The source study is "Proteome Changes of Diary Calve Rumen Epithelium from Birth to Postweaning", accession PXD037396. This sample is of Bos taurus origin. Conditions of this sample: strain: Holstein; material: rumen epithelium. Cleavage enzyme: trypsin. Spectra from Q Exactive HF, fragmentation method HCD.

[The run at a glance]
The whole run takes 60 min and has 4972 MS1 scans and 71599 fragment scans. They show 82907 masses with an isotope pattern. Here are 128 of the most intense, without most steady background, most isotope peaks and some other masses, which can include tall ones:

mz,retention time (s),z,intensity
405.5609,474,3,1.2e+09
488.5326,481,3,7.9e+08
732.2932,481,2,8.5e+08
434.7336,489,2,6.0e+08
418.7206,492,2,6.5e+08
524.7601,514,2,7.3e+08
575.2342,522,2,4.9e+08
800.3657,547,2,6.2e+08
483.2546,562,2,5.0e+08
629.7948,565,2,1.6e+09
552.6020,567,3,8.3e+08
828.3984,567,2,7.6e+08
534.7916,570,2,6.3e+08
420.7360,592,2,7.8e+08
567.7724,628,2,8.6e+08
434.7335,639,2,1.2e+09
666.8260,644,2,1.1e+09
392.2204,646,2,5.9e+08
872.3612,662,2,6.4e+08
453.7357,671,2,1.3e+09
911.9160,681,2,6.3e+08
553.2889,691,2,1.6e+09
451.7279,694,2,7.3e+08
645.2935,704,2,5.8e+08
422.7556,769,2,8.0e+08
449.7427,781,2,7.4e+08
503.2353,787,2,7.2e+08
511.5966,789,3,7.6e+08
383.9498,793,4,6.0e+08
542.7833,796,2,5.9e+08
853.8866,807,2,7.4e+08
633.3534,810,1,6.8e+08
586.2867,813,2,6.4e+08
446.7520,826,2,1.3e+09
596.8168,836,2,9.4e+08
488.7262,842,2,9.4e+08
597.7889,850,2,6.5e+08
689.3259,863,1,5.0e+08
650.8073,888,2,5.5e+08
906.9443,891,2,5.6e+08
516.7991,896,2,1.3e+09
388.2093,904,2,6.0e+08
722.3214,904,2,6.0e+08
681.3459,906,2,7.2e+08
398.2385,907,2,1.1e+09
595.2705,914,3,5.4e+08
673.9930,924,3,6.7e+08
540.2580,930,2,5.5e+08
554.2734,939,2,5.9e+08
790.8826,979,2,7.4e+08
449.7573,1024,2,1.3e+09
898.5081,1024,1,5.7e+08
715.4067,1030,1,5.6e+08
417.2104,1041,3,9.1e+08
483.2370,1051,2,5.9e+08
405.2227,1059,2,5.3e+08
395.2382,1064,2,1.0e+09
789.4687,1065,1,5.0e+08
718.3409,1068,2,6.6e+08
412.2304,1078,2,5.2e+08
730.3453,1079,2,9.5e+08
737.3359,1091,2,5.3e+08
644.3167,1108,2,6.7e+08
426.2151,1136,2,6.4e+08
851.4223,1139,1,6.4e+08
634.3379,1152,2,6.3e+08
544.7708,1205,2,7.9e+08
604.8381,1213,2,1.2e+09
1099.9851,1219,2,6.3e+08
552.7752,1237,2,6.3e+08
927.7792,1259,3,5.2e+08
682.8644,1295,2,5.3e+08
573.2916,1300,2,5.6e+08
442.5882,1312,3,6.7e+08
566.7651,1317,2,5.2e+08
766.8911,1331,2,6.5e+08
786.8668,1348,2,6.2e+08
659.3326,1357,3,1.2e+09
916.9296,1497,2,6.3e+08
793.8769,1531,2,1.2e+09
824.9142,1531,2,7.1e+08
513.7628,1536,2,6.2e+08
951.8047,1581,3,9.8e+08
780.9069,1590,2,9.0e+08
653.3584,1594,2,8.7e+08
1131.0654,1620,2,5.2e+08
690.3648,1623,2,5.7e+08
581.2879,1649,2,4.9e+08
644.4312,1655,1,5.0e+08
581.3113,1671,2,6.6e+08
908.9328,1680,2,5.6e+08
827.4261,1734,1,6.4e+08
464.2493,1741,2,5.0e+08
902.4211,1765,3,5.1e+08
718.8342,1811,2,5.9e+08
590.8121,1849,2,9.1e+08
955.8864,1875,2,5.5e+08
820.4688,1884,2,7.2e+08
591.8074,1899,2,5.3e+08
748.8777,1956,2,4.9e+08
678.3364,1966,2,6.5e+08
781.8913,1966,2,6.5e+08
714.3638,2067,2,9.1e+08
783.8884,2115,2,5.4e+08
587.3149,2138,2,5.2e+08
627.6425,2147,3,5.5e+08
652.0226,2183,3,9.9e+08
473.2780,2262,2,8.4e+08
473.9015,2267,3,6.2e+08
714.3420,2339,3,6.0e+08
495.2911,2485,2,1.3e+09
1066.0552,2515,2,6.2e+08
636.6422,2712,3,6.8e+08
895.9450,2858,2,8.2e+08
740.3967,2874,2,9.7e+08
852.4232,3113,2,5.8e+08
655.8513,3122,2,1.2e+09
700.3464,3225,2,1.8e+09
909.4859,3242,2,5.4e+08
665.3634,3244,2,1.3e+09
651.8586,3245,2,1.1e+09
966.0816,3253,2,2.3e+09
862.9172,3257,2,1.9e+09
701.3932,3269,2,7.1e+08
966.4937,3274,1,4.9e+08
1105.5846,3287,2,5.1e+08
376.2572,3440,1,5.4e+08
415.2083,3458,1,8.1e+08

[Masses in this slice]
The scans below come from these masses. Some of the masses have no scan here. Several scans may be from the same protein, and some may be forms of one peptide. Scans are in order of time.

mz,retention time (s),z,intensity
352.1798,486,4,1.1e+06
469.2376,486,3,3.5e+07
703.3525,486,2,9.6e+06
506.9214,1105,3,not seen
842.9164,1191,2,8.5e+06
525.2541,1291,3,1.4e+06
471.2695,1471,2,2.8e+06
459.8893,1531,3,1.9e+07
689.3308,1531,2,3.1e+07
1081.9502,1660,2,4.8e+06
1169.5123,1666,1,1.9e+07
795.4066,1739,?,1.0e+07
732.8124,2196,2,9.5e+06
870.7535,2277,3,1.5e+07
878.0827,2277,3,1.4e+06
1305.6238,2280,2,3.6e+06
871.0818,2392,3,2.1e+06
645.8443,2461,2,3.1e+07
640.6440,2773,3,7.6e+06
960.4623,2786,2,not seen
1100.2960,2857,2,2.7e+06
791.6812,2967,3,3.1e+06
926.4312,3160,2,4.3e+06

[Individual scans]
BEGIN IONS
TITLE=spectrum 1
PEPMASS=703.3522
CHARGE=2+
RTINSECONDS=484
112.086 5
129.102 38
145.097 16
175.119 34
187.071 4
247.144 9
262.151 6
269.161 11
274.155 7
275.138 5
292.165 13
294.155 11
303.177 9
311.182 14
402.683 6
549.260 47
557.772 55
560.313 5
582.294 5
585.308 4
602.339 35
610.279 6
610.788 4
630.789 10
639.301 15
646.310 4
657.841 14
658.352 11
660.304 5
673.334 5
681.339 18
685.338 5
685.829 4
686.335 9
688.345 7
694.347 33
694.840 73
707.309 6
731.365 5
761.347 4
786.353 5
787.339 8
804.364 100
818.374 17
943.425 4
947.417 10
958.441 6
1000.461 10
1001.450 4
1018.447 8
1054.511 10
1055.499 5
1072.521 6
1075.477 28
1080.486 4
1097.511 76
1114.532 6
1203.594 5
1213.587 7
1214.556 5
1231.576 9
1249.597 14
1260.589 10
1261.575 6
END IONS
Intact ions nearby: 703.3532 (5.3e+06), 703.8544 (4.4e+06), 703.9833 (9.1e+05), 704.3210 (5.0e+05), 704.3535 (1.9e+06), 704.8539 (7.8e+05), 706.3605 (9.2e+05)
Annotated peaks: y1 +R = 175.12 | y2 +S = 262.15 | y6 = 707.31 | y7 +P = 804.36 | y7^2 = 402.68 | y10 +PGR = 1114.53 | y10^2 = 557.77 | y11^2 +Y = 639.30 | b2 +KY = 292.17 | b5 +PGR = 602.34 | b11 = 1231.58 | y7-H2O = 786.35 | y7-NH3 = 787.34 | y8-NH3 = 943.43 | y9-NH3 = 1000.46 | y10-NH3 = 1097.51 | y10-NH3^2 = 549.26 | y11-NH3 = 1260.59 | y11-NH3^2 = 630.79 | b2-H2O = 274.16 | b2-NH3 = 275.14 | b5-NH3 = 585.31 | b11-H2O = 1213.59 | b11-NH3 = 1214.56 | a11 = 1203.59 | parent-H2O^2 = 694.35 | parent-NH3^2 = 694.84 | internal PGR = 311.18 | imm(R-NH3) = 112.09
Match: KYPGRPPSC[+57.0215]TSR (confidence 0.99)
From: Plakophilin-1 (PKP1, Q28161)

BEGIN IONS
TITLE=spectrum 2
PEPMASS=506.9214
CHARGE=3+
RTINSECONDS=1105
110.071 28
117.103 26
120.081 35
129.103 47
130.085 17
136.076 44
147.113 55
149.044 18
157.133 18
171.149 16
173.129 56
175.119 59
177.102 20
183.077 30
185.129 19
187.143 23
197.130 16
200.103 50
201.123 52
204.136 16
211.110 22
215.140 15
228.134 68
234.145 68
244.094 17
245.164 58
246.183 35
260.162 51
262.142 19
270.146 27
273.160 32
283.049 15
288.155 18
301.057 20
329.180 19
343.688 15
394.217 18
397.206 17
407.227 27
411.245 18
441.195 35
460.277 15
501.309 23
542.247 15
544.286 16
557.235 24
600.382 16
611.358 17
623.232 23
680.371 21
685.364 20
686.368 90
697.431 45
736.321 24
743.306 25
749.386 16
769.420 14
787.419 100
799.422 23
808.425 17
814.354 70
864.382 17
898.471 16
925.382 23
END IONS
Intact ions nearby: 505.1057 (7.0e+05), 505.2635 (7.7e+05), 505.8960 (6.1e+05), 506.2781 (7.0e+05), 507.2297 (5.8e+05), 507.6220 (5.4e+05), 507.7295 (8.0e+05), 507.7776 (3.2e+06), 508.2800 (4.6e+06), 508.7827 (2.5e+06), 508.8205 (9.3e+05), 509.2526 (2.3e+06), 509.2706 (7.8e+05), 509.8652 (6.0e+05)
Annotated peaks: y1 +R = 175.12 | y4 +C[+57.0215]C[+57.0215]Q = 623.23 | y5 +L = 736.32 | y6 +Q = 864.38 | b4 = 394.22 | b3-H2O^2 = 120.08 | b5-H2O^2 = 262.14 | imm(H) = 110.07
Match: KGAHFIQLC[+57.0215]C[+57.0215]QR as its M+1 isotope (confidence 0.85) or something else (confidence 0.15)
From: Methylcrotonoyl-CoA carboxylase beta chain, mitochondrial (MCCC2, E1BPP6)

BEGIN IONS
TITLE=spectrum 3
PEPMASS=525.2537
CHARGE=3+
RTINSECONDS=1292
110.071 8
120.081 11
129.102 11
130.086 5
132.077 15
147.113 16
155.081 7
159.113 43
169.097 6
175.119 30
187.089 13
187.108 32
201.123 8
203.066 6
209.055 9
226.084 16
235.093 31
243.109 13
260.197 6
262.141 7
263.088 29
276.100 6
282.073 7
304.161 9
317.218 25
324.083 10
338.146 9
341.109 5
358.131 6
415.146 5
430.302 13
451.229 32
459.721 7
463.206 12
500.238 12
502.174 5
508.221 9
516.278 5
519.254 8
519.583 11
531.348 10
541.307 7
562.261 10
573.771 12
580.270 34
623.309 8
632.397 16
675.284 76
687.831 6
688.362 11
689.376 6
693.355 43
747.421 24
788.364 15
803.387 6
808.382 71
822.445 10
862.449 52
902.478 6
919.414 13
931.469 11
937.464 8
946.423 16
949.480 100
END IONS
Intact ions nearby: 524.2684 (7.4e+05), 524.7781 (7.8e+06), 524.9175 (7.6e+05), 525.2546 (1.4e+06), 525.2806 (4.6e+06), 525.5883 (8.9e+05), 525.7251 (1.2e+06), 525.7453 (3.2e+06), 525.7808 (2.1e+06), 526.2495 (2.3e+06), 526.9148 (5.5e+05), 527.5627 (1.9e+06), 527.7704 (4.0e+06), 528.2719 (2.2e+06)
Annotated peaks: y1 +R = 175.12 | y4 +HFG = 516.28 | y8^2 = 500.24 | y9^2 +F = 573.77 | y10^2 +V = 623.31 | y11^2 +E = 687.83 | parent-H2O^3 = 519.25 | parent-NH3^3 = 519.58 | imm(H) = 110.07 | imm(F) = 120.08
Match: QAEVFPDRDHFGR (confidence 0.90)
From: Methylcrotonoyl-CoA carboxylase beta chain, mitochondrial (MCCC2, E1BPP6)

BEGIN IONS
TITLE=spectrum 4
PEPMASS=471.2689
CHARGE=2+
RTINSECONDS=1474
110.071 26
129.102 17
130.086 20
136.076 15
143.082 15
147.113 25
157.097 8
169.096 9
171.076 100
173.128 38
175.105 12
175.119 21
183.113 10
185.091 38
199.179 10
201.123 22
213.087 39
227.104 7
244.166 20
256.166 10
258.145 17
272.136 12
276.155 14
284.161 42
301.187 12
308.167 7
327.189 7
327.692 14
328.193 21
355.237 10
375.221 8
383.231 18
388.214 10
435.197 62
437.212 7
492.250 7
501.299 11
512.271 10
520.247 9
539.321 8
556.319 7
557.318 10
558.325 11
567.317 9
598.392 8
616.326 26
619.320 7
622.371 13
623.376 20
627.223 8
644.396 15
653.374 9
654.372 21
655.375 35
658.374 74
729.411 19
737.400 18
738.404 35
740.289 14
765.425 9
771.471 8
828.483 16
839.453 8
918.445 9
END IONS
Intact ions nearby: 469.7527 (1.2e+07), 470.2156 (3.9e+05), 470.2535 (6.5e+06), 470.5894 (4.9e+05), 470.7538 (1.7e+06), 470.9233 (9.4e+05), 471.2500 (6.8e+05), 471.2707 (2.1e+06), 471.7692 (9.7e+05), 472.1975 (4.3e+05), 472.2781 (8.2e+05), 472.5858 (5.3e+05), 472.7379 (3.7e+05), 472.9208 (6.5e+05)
Annotated peaks: y1 +K = 147.11 | y2 +E = 276.16 | y3 +V = 375.22 | b2 +AP = 169.10 | b6 = 567.32 | y1-H2O = 129.10 | y1-NH3 = 130.09 | y2-H2O = 258.15 | y6-H2O = 658.37 | a6 = 539.32
Match: APPTSLVEK (confidence 0.55) or something else (confidence 0.45)
From: Splicing factor 45 (RBM17, A7MB77), if the peptide is right

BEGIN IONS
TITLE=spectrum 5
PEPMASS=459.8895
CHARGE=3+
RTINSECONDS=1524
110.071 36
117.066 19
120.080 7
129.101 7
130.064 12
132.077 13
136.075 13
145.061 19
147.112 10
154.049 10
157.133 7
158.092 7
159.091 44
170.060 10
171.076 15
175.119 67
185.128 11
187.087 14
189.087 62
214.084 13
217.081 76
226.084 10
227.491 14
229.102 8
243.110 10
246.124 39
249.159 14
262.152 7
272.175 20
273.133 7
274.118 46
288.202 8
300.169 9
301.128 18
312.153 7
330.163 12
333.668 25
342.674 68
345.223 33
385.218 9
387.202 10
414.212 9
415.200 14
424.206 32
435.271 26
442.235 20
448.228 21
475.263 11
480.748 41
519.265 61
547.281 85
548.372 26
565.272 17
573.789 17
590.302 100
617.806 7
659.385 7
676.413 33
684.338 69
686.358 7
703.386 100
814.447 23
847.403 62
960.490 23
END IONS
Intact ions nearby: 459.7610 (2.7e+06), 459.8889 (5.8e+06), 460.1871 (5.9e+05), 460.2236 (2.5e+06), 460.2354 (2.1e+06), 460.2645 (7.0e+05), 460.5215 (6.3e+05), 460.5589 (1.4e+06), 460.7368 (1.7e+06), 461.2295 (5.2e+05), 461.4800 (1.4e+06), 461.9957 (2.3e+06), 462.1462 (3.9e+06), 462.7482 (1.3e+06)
Annotated peaks: y1 +R = 175.12 | y3 +AV = 345.22 | y5 +SD = 547.28 | y6 +H = 684.34 | y6^2 = 342.67 | y7 +Y = 847.40 | y7^2 = 424.21 | y8 +L = 960.49 | y8^2 = 480.75 | y9^2 +W = 573.79 | b2 +GS = 145.06 | y1-NH3 = 158.09 | y6-H2O^2 = 333.67 | y7-H2O^2 = 415.20 | y9-NH3^2 = 565.27 | b3-H2O = 214.08 | a2 = 117.07 | internal SW-CO = 246.12 | internal WL-CO = 272.18 | internal YH-CO = 273.13 | internal SW = 274.12 | internal WL = 300.17 | internal YH = 301.13 | internal SWL = 387.20 | internal LYH = 414.21 | imm(H) = 110.07 | imm(Y) = 136.08 | imm(W) = 159.09
Match: GSSWLYHSDAVR (confidence 0.99)
From: Plakophilin-1 (PKP1, Q28161)
Probably co-isolated: SELAAWSR (2+, m/z 460.24): b2 = 217.08 | y2 = 262.15 | b3 = 330.16 | y3 = 448.23 | y4 = 519.27 | y5 = 590.30 | y6 = 703.39

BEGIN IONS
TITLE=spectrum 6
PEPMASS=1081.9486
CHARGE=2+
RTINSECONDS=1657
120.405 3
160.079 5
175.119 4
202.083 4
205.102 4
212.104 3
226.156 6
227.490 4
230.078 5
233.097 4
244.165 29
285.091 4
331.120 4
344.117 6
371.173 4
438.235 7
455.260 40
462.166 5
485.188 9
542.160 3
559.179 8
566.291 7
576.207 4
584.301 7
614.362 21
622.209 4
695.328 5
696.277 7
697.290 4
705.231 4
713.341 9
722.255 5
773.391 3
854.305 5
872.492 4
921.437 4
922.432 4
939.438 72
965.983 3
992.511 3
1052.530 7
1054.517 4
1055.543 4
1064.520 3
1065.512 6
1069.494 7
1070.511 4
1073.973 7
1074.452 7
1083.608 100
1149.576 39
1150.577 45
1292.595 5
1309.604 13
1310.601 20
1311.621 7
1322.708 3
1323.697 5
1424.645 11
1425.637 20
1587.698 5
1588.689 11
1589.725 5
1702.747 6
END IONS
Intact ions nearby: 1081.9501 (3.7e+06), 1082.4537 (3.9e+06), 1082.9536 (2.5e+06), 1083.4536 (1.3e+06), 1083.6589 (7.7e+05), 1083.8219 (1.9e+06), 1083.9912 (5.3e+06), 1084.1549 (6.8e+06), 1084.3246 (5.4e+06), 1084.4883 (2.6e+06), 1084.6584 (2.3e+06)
Annotated peaks: y2 +PK = 244.17 | y4 +PN = 455.26 | y5 +E = 584.30 | y6 +E = 713.34 | y8 +PE = 939.44 | y9 +L = 1052.53 | y10 +P = 1149.58 | y11 +C[+57.0215] = 1309.60 | y12 +D = 1424.65 | y13 +Y = 1587.70 | b2 +MT = 233.10 | b4 +N[+0.9840]N = 462.17 | b5 +N = 576.21 | b7 +YD = 854.31 | y2-H2O = 226.16 | y4-NH3 = 438.24 | y5-H2O = 566.29 | y6-H2O = 695.33 | y8-H2O = 921.44 | y11-NH3 = 1292.60 | b5-NH3 = 559.18 | b6-NH3 = 722.26 | a2 = 205.10 | internal N[+0.9840]N-CO = 202.08 | internal PN = 212.10 | internal N[+0.9840]N = 230.08 | internal N[+0.9840]NN = 344.12 | internal C[+57.0215]PL = 371.17 | internal PEEE = 485.19 | internal PEEEPN = 696.28 | y10 iso1 = 1150.58 | y11 iso1 = 1310.60
Match: MTN[+0.9840]NNYDC[+57.0215]PLPEEEPNPK (confidence 0.55) or MTNN[+0.9840]NYDC[+57.0215]PLPEEEPNPK (confidence 0.40)
The site of the modification is ambiguous.
From: Plakophilin-1 (PKP1, Q28161)

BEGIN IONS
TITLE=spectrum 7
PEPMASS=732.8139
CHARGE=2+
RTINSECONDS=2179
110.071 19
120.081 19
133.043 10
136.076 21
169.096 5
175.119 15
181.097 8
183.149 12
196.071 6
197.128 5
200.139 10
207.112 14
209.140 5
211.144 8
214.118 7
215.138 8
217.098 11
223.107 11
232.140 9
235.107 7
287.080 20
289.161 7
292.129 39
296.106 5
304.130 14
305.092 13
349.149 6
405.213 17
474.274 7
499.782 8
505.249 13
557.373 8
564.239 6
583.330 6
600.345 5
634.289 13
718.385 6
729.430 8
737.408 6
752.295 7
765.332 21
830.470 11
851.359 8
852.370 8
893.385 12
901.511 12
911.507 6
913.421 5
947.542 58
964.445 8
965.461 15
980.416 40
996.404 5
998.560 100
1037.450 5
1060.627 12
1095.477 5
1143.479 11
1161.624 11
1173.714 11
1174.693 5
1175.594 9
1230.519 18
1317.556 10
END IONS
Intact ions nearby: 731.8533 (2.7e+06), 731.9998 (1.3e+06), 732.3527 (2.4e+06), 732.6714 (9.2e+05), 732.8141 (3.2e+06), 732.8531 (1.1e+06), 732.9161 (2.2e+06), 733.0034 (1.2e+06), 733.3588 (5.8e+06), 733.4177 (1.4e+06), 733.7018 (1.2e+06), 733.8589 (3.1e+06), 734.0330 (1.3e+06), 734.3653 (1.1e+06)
Annotated peaks: y1 +R = 175.12 | y2 +G = 232.14 | y4 +SW = 505.25 | y5 +E = 634.29 | y6 +M = 765.33 | y7 +Q = 893.39 | y8 +S = 980.42 | y9 +Y = 1143.48 | y10 +S = 1230.52 | y11 +S = 1317.56 | b2 +FS = 235.11 | b2-H2O = 217.10 | b3-H2O = 304.13 | a2 = 207.11 | imm(F) = 120.08 | imm(Y) = 136.08
Match: FSSYSQMESWGR (confidence 0.99)
From: Plakophilin-1 (PKP1, Q28161)
Probably co-isolated: GSC[+57.0215]YPATGDLLVGR (2+, m/z 733.36): b3 = 305.09 | y5 = 557.37 | y8 = 830.47 | y9 = 901.51 | y10 = 998.56 | y11 = 1161.62

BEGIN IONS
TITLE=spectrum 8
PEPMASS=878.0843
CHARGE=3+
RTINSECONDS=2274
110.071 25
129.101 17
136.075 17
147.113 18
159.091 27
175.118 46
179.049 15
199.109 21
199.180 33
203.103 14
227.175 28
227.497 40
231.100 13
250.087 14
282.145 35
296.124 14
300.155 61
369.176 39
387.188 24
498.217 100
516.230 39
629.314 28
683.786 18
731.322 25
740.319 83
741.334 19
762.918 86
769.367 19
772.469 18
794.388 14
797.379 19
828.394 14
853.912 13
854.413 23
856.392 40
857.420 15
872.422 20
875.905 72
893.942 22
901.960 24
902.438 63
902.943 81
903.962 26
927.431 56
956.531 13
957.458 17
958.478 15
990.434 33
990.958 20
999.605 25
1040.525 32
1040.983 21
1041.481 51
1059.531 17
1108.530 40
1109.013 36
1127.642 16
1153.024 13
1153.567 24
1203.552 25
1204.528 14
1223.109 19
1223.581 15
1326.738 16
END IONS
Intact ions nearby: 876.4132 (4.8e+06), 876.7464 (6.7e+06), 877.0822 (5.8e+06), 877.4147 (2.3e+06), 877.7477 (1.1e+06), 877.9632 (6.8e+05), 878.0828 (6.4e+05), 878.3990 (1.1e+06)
Annotated peaks: y1 +R = 175.12 | y6 = 769.37 | y7 +S = 856.39 | y8 +A = 927.43 | y9 +L = 1040.53 | y18^2 = 990.43 | y19^2 +T = 1040.98 | y21^2 +SH = 1153.02 | y22^2 +T = 1203.55 | b2 +LL = 227.18 | b14^2 = 740.32 | b11-H2O = 1108.53 | b14-H2O^2 = 731.32 | a2 = 199.18 | parent-NH3^3 = 872.42 | imm(H) = 110.07 | imm(Y) = 136.08 | y19^2 iso1 = 1041.48
Match: LLTSHTGNTSNSEDILASAC[+57.0215]YTVR with a sodium ion in place of a proton (+21.982 Da); the site is not settled (confidence 0.40) or something else (confidence 0.60)
From: Plakophilin-1 (PKP1, Q28161), if the peptide is right

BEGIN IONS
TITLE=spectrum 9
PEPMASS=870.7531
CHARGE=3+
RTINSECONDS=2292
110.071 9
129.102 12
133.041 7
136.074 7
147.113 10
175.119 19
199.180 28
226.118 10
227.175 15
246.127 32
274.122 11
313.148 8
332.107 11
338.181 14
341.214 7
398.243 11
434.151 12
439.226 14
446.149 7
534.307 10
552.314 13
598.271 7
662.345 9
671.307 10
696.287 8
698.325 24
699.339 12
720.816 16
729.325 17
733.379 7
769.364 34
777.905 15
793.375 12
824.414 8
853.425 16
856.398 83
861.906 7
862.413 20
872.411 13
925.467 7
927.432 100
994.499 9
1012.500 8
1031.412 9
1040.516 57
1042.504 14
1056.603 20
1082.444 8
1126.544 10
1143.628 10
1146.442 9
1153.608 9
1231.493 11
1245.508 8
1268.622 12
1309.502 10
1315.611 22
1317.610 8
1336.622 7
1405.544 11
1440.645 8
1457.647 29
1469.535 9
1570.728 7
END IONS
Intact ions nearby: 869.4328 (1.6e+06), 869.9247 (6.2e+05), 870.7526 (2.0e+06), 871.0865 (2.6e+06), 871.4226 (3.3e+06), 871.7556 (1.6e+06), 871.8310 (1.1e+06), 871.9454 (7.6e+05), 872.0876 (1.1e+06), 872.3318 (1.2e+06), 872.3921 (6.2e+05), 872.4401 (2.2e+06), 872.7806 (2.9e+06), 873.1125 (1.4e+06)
Annotated peaks: y1 +R = 175.12 | y5 = 698.33 | y6 +A = 769.36 | y7 +S = 856.40 | y8 +A = 927.43 | y9 +L = 1040.52 | y10 +I = 1153.61 | y11 +D = 1268.62 | y12^2 +E = 699.34 | b2 +LL = 227.18 | b5 +TSH = 552.31 | b8 +TGN = 824.41 | b9 +T = 925.47 | b10 +S = 1012.50 | b11 +N = 1126.54 | b14 +SED = 1457.65 | b14^2 = 729.33 | b15 +I = 1570.73 | b5-H2O = 534.31 | b10-H2O = 994.50 | b14-NH3^2 = 720.82 | a2 = 199.18 | internal SED = 332.11 | internal LTSH = 439.23 | internal NSED = 446.15 | imm(H) = 110.07 | imm(C(cam)) = 133.04 | imm(Y) = 136.07
Match: LLTSHTGNTSNSEDILASAC[+57.0215]YTVR (confidence 0.99)
From: Plakophilin-1 (PKP1, Q28161)

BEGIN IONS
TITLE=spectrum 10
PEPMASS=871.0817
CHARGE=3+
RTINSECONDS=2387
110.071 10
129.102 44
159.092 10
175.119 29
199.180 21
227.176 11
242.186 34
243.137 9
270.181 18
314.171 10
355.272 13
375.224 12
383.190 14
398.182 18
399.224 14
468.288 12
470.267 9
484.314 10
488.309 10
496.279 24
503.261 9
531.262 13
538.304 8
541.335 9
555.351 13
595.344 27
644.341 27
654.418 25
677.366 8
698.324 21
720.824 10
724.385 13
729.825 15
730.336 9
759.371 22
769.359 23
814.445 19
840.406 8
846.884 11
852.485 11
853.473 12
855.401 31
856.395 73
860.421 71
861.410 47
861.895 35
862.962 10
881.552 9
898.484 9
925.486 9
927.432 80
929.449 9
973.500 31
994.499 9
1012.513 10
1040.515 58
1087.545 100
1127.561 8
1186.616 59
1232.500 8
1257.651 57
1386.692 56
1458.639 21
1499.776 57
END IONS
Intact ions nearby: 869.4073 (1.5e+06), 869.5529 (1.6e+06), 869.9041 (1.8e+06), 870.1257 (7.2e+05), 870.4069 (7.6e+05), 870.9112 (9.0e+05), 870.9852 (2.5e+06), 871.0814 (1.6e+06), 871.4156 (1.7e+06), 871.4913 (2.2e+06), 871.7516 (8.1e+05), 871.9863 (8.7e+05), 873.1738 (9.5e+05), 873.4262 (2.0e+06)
Relative to scan 9, this peptide measures about 0.99 Da heavier. The peaks in common include that scan's b9, b10, y1, y5, y6, y7, y8 and y9. Shifted by that mass, divided by the ion's charge: scan 9's b14 to 1458.64, b14^2 to 729.83.
Annotated peaks: y1 +R = 175.12 | y4 +YTV = 538.30 | y5 +C[+57.0215] = 698.32 | y6 +A = 769.36 | y7 +S = 856.40 | y8 +A = 927.43 | y9 +L = 1040.52 | b2 +LL = 227.18 | b9 = 925.49 | b10 +S = 1012.51 | b14 = 1458.64 | b14^2 = 729.83 | b10-H2O = 994.50 | b14-H2O^2 = 720.82 | a2 = 199.18 | imm(H) = 110.07
Match: LLTSHTGNTSN[+0.9840]SEDILASAC[+57.0215]YTVR (confidence 0.85) or something else (confidence 0.15)
From: Plakophilin-1 (PKP1, Q28161)

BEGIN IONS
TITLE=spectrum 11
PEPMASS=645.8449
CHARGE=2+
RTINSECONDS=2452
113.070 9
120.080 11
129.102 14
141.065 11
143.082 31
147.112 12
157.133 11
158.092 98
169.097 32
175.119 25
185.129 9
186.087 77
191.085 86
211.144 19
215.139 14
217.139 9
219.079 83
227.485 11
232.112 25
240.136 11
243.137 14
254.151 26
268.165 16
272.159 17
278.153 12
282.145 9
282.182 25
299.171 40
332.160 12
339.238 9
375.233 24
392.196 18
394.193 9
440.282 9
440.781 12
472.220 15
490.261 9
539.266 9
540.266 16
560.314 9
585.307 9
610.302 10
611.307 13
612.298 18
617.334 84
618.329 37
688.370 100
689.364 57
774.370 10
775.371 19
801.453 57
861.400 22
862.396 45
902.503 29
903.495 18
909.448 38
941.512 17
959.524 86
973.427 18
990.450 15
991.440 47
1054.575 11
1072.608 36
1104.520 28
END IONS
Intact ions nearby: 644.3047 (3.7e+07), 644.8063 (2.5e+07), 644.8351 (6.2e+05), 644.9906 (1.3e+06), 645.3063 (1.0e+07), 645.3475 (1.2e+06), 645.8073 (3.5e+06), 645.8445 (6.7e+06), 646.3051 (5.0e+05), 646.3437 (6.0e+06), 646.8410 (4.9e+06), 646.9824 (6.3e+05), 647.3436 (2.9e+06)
Annotated peaks: y1 +R = 175.12 | y3 +SL = 375.23 | y5 +AN = 560.31 | y6 +G = 617.33 | y7 +A = 688.37 | y8 +L = 801.45 | y9 +T = 902.50 | y10 +G = 959.52 | y11 +L = 1072.61 | b2 +SM = 219.08 | b3 +L = 332.16 | y1-NH3 = 158.09 | y10-H2O = 941.51 | b5-H2O = 472.22 | b6-H2O = 585.31 | a2 = 191.09 | internal LA-CO = 157.13 | internal LA = 185.13 | internal AN = 186.09 | internal TL = 215.14 | internal LGT-H2O = 254.15 | internal LGT = 272.16
Match: SMLGTLAGANSLR (confidence 0.99)
From: Plakophilin-1 (PKP1, Q28161)

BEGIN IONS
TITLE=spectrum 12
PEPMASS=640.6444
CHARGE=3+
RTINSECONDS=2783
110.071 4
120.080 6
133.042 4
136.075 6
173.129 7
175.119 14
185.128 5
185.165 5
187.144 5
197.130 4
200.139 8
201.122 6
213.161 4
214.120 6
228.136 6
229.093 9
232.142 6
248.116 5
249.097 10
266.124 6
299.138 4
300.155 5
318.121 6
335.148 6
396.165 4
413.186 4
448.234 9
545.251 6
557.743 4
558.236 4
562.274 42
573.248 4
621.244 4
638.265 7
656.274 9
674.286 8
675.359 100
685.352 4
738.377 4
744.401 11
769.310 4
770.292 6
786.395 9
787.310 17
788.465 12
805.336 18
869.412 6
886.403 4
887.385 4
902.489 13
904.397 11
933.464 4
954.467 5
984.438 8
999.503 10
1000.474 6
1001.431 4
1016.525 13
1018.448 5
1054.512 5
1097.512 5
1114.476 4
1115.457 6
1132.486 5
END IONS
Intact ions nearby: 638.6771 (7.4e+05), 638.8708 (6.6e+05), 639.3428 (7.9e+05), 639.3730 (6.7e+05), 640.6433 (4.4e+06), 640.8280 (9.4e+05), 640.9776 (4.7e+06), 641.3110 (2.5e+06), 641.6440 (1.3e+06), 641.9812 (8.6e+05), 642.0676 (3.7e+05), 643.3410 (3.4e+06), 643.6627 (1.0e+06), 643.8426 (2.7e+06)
Annotated peaks: y1 +R = 175.12 | y2 +C[+57.0215] = 335.15 | y3 +L = 448.23 | y4 +N = 562.27 | y5 +I = 675.36 | y7 +NI = 902.49 | y8 +N = 1016.53 | b2 +QH = 266.12 | b3 +F = 413.19 | b6 +SSS = 674.29 | b7 +M = 805.34 | b8 +V = 904.40 | b9 +N = 1018.45 | b10 +N = 1132.49 | y2-NH3 = 318.12 | y4-NH3 = 545.25 | y8-NH3 = 999.50 | b2-H2O = 248.12 | b2-NH3 = 249.10 | b3-NH3 = 396.17 | b6-H2O = 656.27 | b7-H2O = 787.31 | b8-H2O = 886.40 | b8-NH3 = 887.39 | b9-NH3 = 1001.43 | b10-H2O = 1114.48 | b10-NH3 = 1115.46 | b10-H2O^2 = 557.74 | b10-NH3^2 = 558.24 | internal NI-CO = 200.14 | internal VN = 214.12 | internal NI = 228.14 | internal NN = 229.09 | imm(H) = 110.07 | imm(F) = 120.08 | imm(C(cam)) = 133.04
Match: QHFSSSMVNNIINLC[+57.0215]R (confidence 0.99)
From: Plakophilin-1 (PKP1, Q28161)

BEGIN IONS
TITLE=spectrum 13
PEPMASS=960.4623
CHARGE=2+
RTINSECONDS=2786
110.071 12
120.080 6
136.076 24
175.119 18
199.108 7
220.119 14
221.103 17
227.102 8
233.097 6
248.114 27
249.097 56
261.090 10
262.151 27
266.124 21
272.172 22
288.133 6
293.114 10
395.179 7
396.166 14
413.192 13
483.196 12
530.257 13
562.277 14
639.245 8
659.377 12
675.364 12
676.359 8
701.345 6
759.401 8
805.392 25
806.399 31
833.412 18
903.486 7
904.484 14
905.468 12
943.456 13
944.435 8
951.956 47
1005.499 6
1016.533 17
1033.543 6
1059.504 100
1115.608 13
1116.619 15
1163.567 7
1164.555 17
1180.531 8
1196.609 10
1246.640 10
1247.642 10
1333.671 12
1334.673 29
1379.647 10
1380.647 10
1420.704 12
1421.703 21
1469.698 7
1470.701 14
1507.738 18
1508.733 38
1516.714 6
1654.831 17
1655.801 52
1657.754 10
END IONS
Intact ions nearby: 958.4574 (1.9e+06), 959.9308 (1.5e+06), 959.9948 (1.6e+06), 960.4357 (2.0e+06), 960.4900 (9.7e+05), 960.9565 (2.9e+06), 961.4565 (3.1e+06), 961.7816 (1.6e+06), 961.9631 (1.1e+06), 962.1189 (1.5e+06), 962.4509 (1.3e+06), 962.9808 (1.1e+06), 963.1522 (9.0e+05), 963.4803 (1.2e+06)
The same neutral mass as scan 12, in a different charge state and at about the same time. Shared peaks include scan 12's b2, b3, y1, y4, y5 and y8.
Annotated peaks: y1 +R = 175.12 | y4 +NLC[+57.0215] = 562.28 | y5 +I = 675.36 | y8 +NNI = 1016.53 | y9 +V = 1115.61 | y10 +M = 1246.64 | y11 +S = 1333.67 | y12 +S = 1420.70 | y13 +S = 1507.74 | b2 +QH = 266.12 | b3 +F = 413.19 | b2-H2O = 248.11 | b2-NH3 = 249.10 | b3-H2O = 395.18 | b3-NH3 = 396.17 | b4-NH3 = 483.20 | parent-NH3^2 = 951.96 | imm(H) = 110.07 | imm(F) = 120.08 | y9 iso1 = 1116.62 | y10 iso1 = 1247.64
Match: QHFSSSMVNNIINLC[+57.0215]R (confidence 0.99)
From: Plakophilin-1 (PKP1, Q28161)

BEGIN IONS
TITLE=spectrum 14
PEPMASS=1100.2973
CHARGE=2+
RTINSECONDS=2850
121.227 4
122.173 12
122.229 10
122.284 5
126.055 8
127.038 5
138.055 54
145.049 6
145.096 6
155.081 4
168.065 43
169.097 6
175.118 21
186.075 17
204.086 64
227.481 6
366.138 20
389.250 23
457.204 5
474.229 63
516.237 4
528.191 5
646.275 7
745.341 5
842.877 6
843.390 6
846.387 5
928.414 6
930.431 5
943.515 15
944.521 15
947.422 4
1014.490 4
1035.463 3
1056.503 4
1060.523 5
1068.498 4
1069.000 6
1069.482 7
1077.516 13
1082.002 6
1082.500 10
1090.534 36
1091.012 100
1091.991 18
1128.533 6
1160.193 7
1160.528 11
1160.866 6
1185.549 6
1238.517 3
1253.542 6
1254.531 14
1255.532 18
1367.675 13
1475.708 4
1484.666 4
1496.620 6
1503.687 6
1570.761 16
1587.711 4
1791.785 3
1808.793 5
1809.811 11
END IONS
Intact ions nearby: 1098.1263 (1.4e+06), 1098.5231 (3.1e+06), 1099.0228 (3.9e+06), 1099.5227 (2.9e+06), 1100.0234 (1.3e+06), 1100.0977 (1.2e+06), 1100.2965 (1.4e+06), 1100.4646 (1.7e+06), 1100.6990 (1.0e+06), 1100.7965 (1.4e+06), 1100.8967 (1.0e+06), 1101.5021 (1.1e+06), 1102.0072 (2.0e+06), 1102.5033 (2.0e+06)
Annotated peaks: none
Match: unknown

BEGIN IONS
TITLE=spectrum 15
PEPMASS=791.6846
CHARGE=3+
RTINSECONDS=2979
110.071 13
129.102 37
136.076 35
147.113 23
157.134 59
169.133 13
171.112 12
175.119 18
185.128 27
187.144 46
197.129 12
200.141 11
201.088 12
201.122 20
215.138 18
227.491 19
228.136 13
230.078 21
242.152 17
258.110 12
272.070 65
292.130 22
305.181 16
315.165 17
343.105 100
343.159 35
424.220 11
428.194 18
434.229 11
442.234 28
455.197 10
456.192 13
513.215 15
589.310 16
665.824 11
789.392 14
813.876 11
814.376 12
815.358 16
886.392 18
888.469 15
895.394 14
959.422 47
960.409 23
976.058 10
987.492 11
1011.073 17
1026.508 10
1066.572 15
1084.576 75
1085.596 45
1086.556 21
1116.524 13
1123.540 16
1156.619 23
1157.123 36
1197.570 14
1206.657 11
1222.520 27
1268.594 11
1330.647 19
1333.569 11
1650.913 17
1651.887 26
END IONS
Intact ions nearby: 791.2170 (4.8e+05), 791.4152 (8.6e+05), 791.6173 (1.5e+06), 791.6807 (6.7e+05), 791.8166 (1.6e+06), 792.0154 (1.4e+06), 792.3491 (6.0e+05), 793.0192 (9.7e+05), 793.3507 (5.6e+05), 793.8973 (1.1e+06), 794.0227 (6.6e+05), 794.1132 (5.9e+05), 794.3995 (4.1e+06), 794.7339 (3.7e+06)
Annotated peaks: y1 +K = 147.11 | y3 +SA = 305.18 | y4 +E = 434.23 | y10 = 1222.52 | y13^2 +YIQ = 813.88 | y14^2 +Y = 895.39 | y16^2 +GA = 959.42 | b2 +C[+39.9949]Q = 272.07 | b3 +A = 343.11 | b4 +I = 456.19 | b5 +G = 513.22 | y1-H2O = 129.10 | y2-H2O = 200.14 | y2-NH3 = 201.12 | y11-NH3 = 1333.57 | y14-H2O^2 = 886.39 | a4 = 428.19 | internal AIG = 242.15 | internal GAY = 292.13 | imm(H) = 110.07 | imm(Y) = 136.08 | y13^2 iso1 = 814.38
Match: C[+39.9949]QAIGAYYIQHTC[+57.0215]FQDESAK (confidence 0.75) or something else (confidence 0.25)
From: Plakophilin-1 (PKP1, Q28161), if the peptide is right

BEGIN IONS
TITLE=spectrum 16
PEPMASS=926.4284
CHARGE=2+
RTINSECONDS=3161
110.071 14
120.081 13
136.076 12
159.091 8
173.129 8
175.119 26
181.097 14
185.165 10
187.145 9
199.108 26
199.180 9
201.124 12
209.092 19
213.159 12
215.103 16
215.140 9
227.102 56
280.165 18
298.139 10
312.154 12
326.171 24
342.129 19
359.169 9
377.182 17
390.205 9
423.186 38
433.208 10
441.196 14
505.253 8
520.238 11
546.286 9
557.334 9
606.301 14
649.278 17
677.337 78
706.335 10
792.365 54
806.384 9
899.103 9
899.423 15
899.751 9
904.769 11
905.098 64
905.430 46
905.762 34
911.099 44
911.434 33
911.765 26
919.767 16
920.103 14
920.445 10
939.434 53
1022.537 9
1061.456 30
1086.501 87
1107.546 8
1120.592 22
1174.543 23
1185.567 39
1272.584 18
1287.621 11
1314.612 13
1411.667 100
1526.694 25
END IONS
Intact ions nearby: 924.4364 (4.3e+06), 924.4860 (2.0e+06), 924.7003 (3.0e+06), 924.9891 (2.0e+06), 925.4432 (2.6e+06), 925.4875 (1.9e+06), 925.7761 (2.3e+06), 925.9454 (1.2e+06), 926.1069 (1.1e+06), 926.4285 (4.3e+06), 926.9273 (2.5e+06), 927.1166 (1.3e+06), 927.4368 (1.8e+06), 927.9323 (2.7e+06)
Annotated peaks: y1 +R = 175.12 | y4 +GC[+57.0215]L = 505.25 | y5 +T = 606.30 | y6 +A = 677.34 | y7 +N[+0.9840] = 792.37 | y8 +F = 939.43 | y9 +F = 1086.50 | y10 +V = 1185.57 | y11 +E = 1314.61 | y12 +P = 1411.67 | y12^2 = 706.34 | y13 +D = 1526.69 | b2 +EP = 227.10 | b3 +V = 326.17 | b4 +D = 441.20 | b2-H2O = 209.09 | b4-H2O = 423.19 | b5-H2O = 520.24 | b6-H2O = 649.28 | a2 = 199.11 | internal VD = 215.10 | internal PVD = 312.15 | internal DPE = 342.13 | imm(F) = 120.08
Match: EPVDPEVFFN[+0.9840]ATGC[+57.0215]LR (confidence 0.99)
From: Plakophilin-1 (PKP1, Q28161)

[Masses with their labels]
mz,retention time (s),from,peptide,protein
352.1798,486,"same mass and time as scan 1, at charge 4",KYPGRPPSC[+57.0215]TSR,PKP1
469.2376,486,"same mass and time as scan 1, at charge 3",KYPGRPPSC[+57.0215]TSR,PKP1
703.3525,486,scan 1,KYPGRPPSC[+57.0215]TSR,PKP1
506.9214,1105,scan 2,KGAHFIQLC[+57.0215]C[+57.0215]QR as its M+1 isotope,MCCC2
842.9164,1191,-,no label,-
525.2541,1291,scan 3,QAEVFPDRDHFGR,MCCC2
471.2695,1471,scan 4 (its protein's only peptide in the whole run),APPTSLVEK (uncertain),"RBM17, if the peptide is right (rests on one peptide)"
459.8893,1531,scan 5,GSSWLYHSDAVR,PKP1
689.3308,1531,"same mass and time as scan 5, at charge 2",GSSWLYHSDAVR,PKP1
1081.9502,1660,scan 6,MTN[+0.9840]NNYDC[+57.0215]PLPEEEPNPK (site uncertain),PKP1
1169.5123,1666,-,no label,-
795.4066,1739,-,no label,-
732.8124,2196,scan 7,FSSYSQMESWGR,PKP1
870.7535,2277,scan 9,LLTSHTGNTSNSEDILASAC[+57.0215]YTVR,PKP1
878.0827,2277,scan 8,LLTSHTGNTSNSEDILASAC[+57.0215]YTVR with a sodium ion in place of a proton (+21.982 Da) (unlocalised) (only a guess),"PKP1, if the peptide is right"
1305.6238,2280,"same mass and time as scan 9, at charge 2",LLTSHTGNTSNSEDILASAC[+57.0215]YTVR,PKP1
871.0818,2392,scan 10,LLTSHTGNTSN[+0.9840]SEDILASAC[+57.0215]YTVR,PKP1
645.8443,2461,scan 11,SMLGTLAGANSLR,PKP1
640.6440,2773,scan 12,QHFSSSMVNNIINLC[+57.0215]R,PKP1
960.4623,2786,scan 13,QHFSSSMVNNIINLC[+57.0215]R,PKP1
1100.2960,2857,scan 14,no label,-
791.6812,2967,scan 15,C[+39.9949]QAIGAYYIQHTC[+57.0215]FQDESAK (uncertain),"PKP1, if the peptide is right"
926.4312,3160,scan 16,EPVDPEVFFN[+0.9840]ATGC[+57.0215]LR,PKP1

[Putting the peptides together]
- Scans 1, 5, 6, 7, 9, 10, 11, 12, 13 and 16: 8 peptides of Plakophilin-1 (PKP1, Q28161). These scans cover residues 118-129, 199-210, 397-412, 501-530, 623-646, 658-673 and 709-721 of its 727 residues. Scans 8 and 15 may belong here too.
- Scans 2 and 3: 2 peptides of Methylcrotonoyl-CoA carboxylase beta chain, mitochondrial (MCCC2, E1BPP6). These scans cover residues 181-193 and 393-404 of its 573 residues.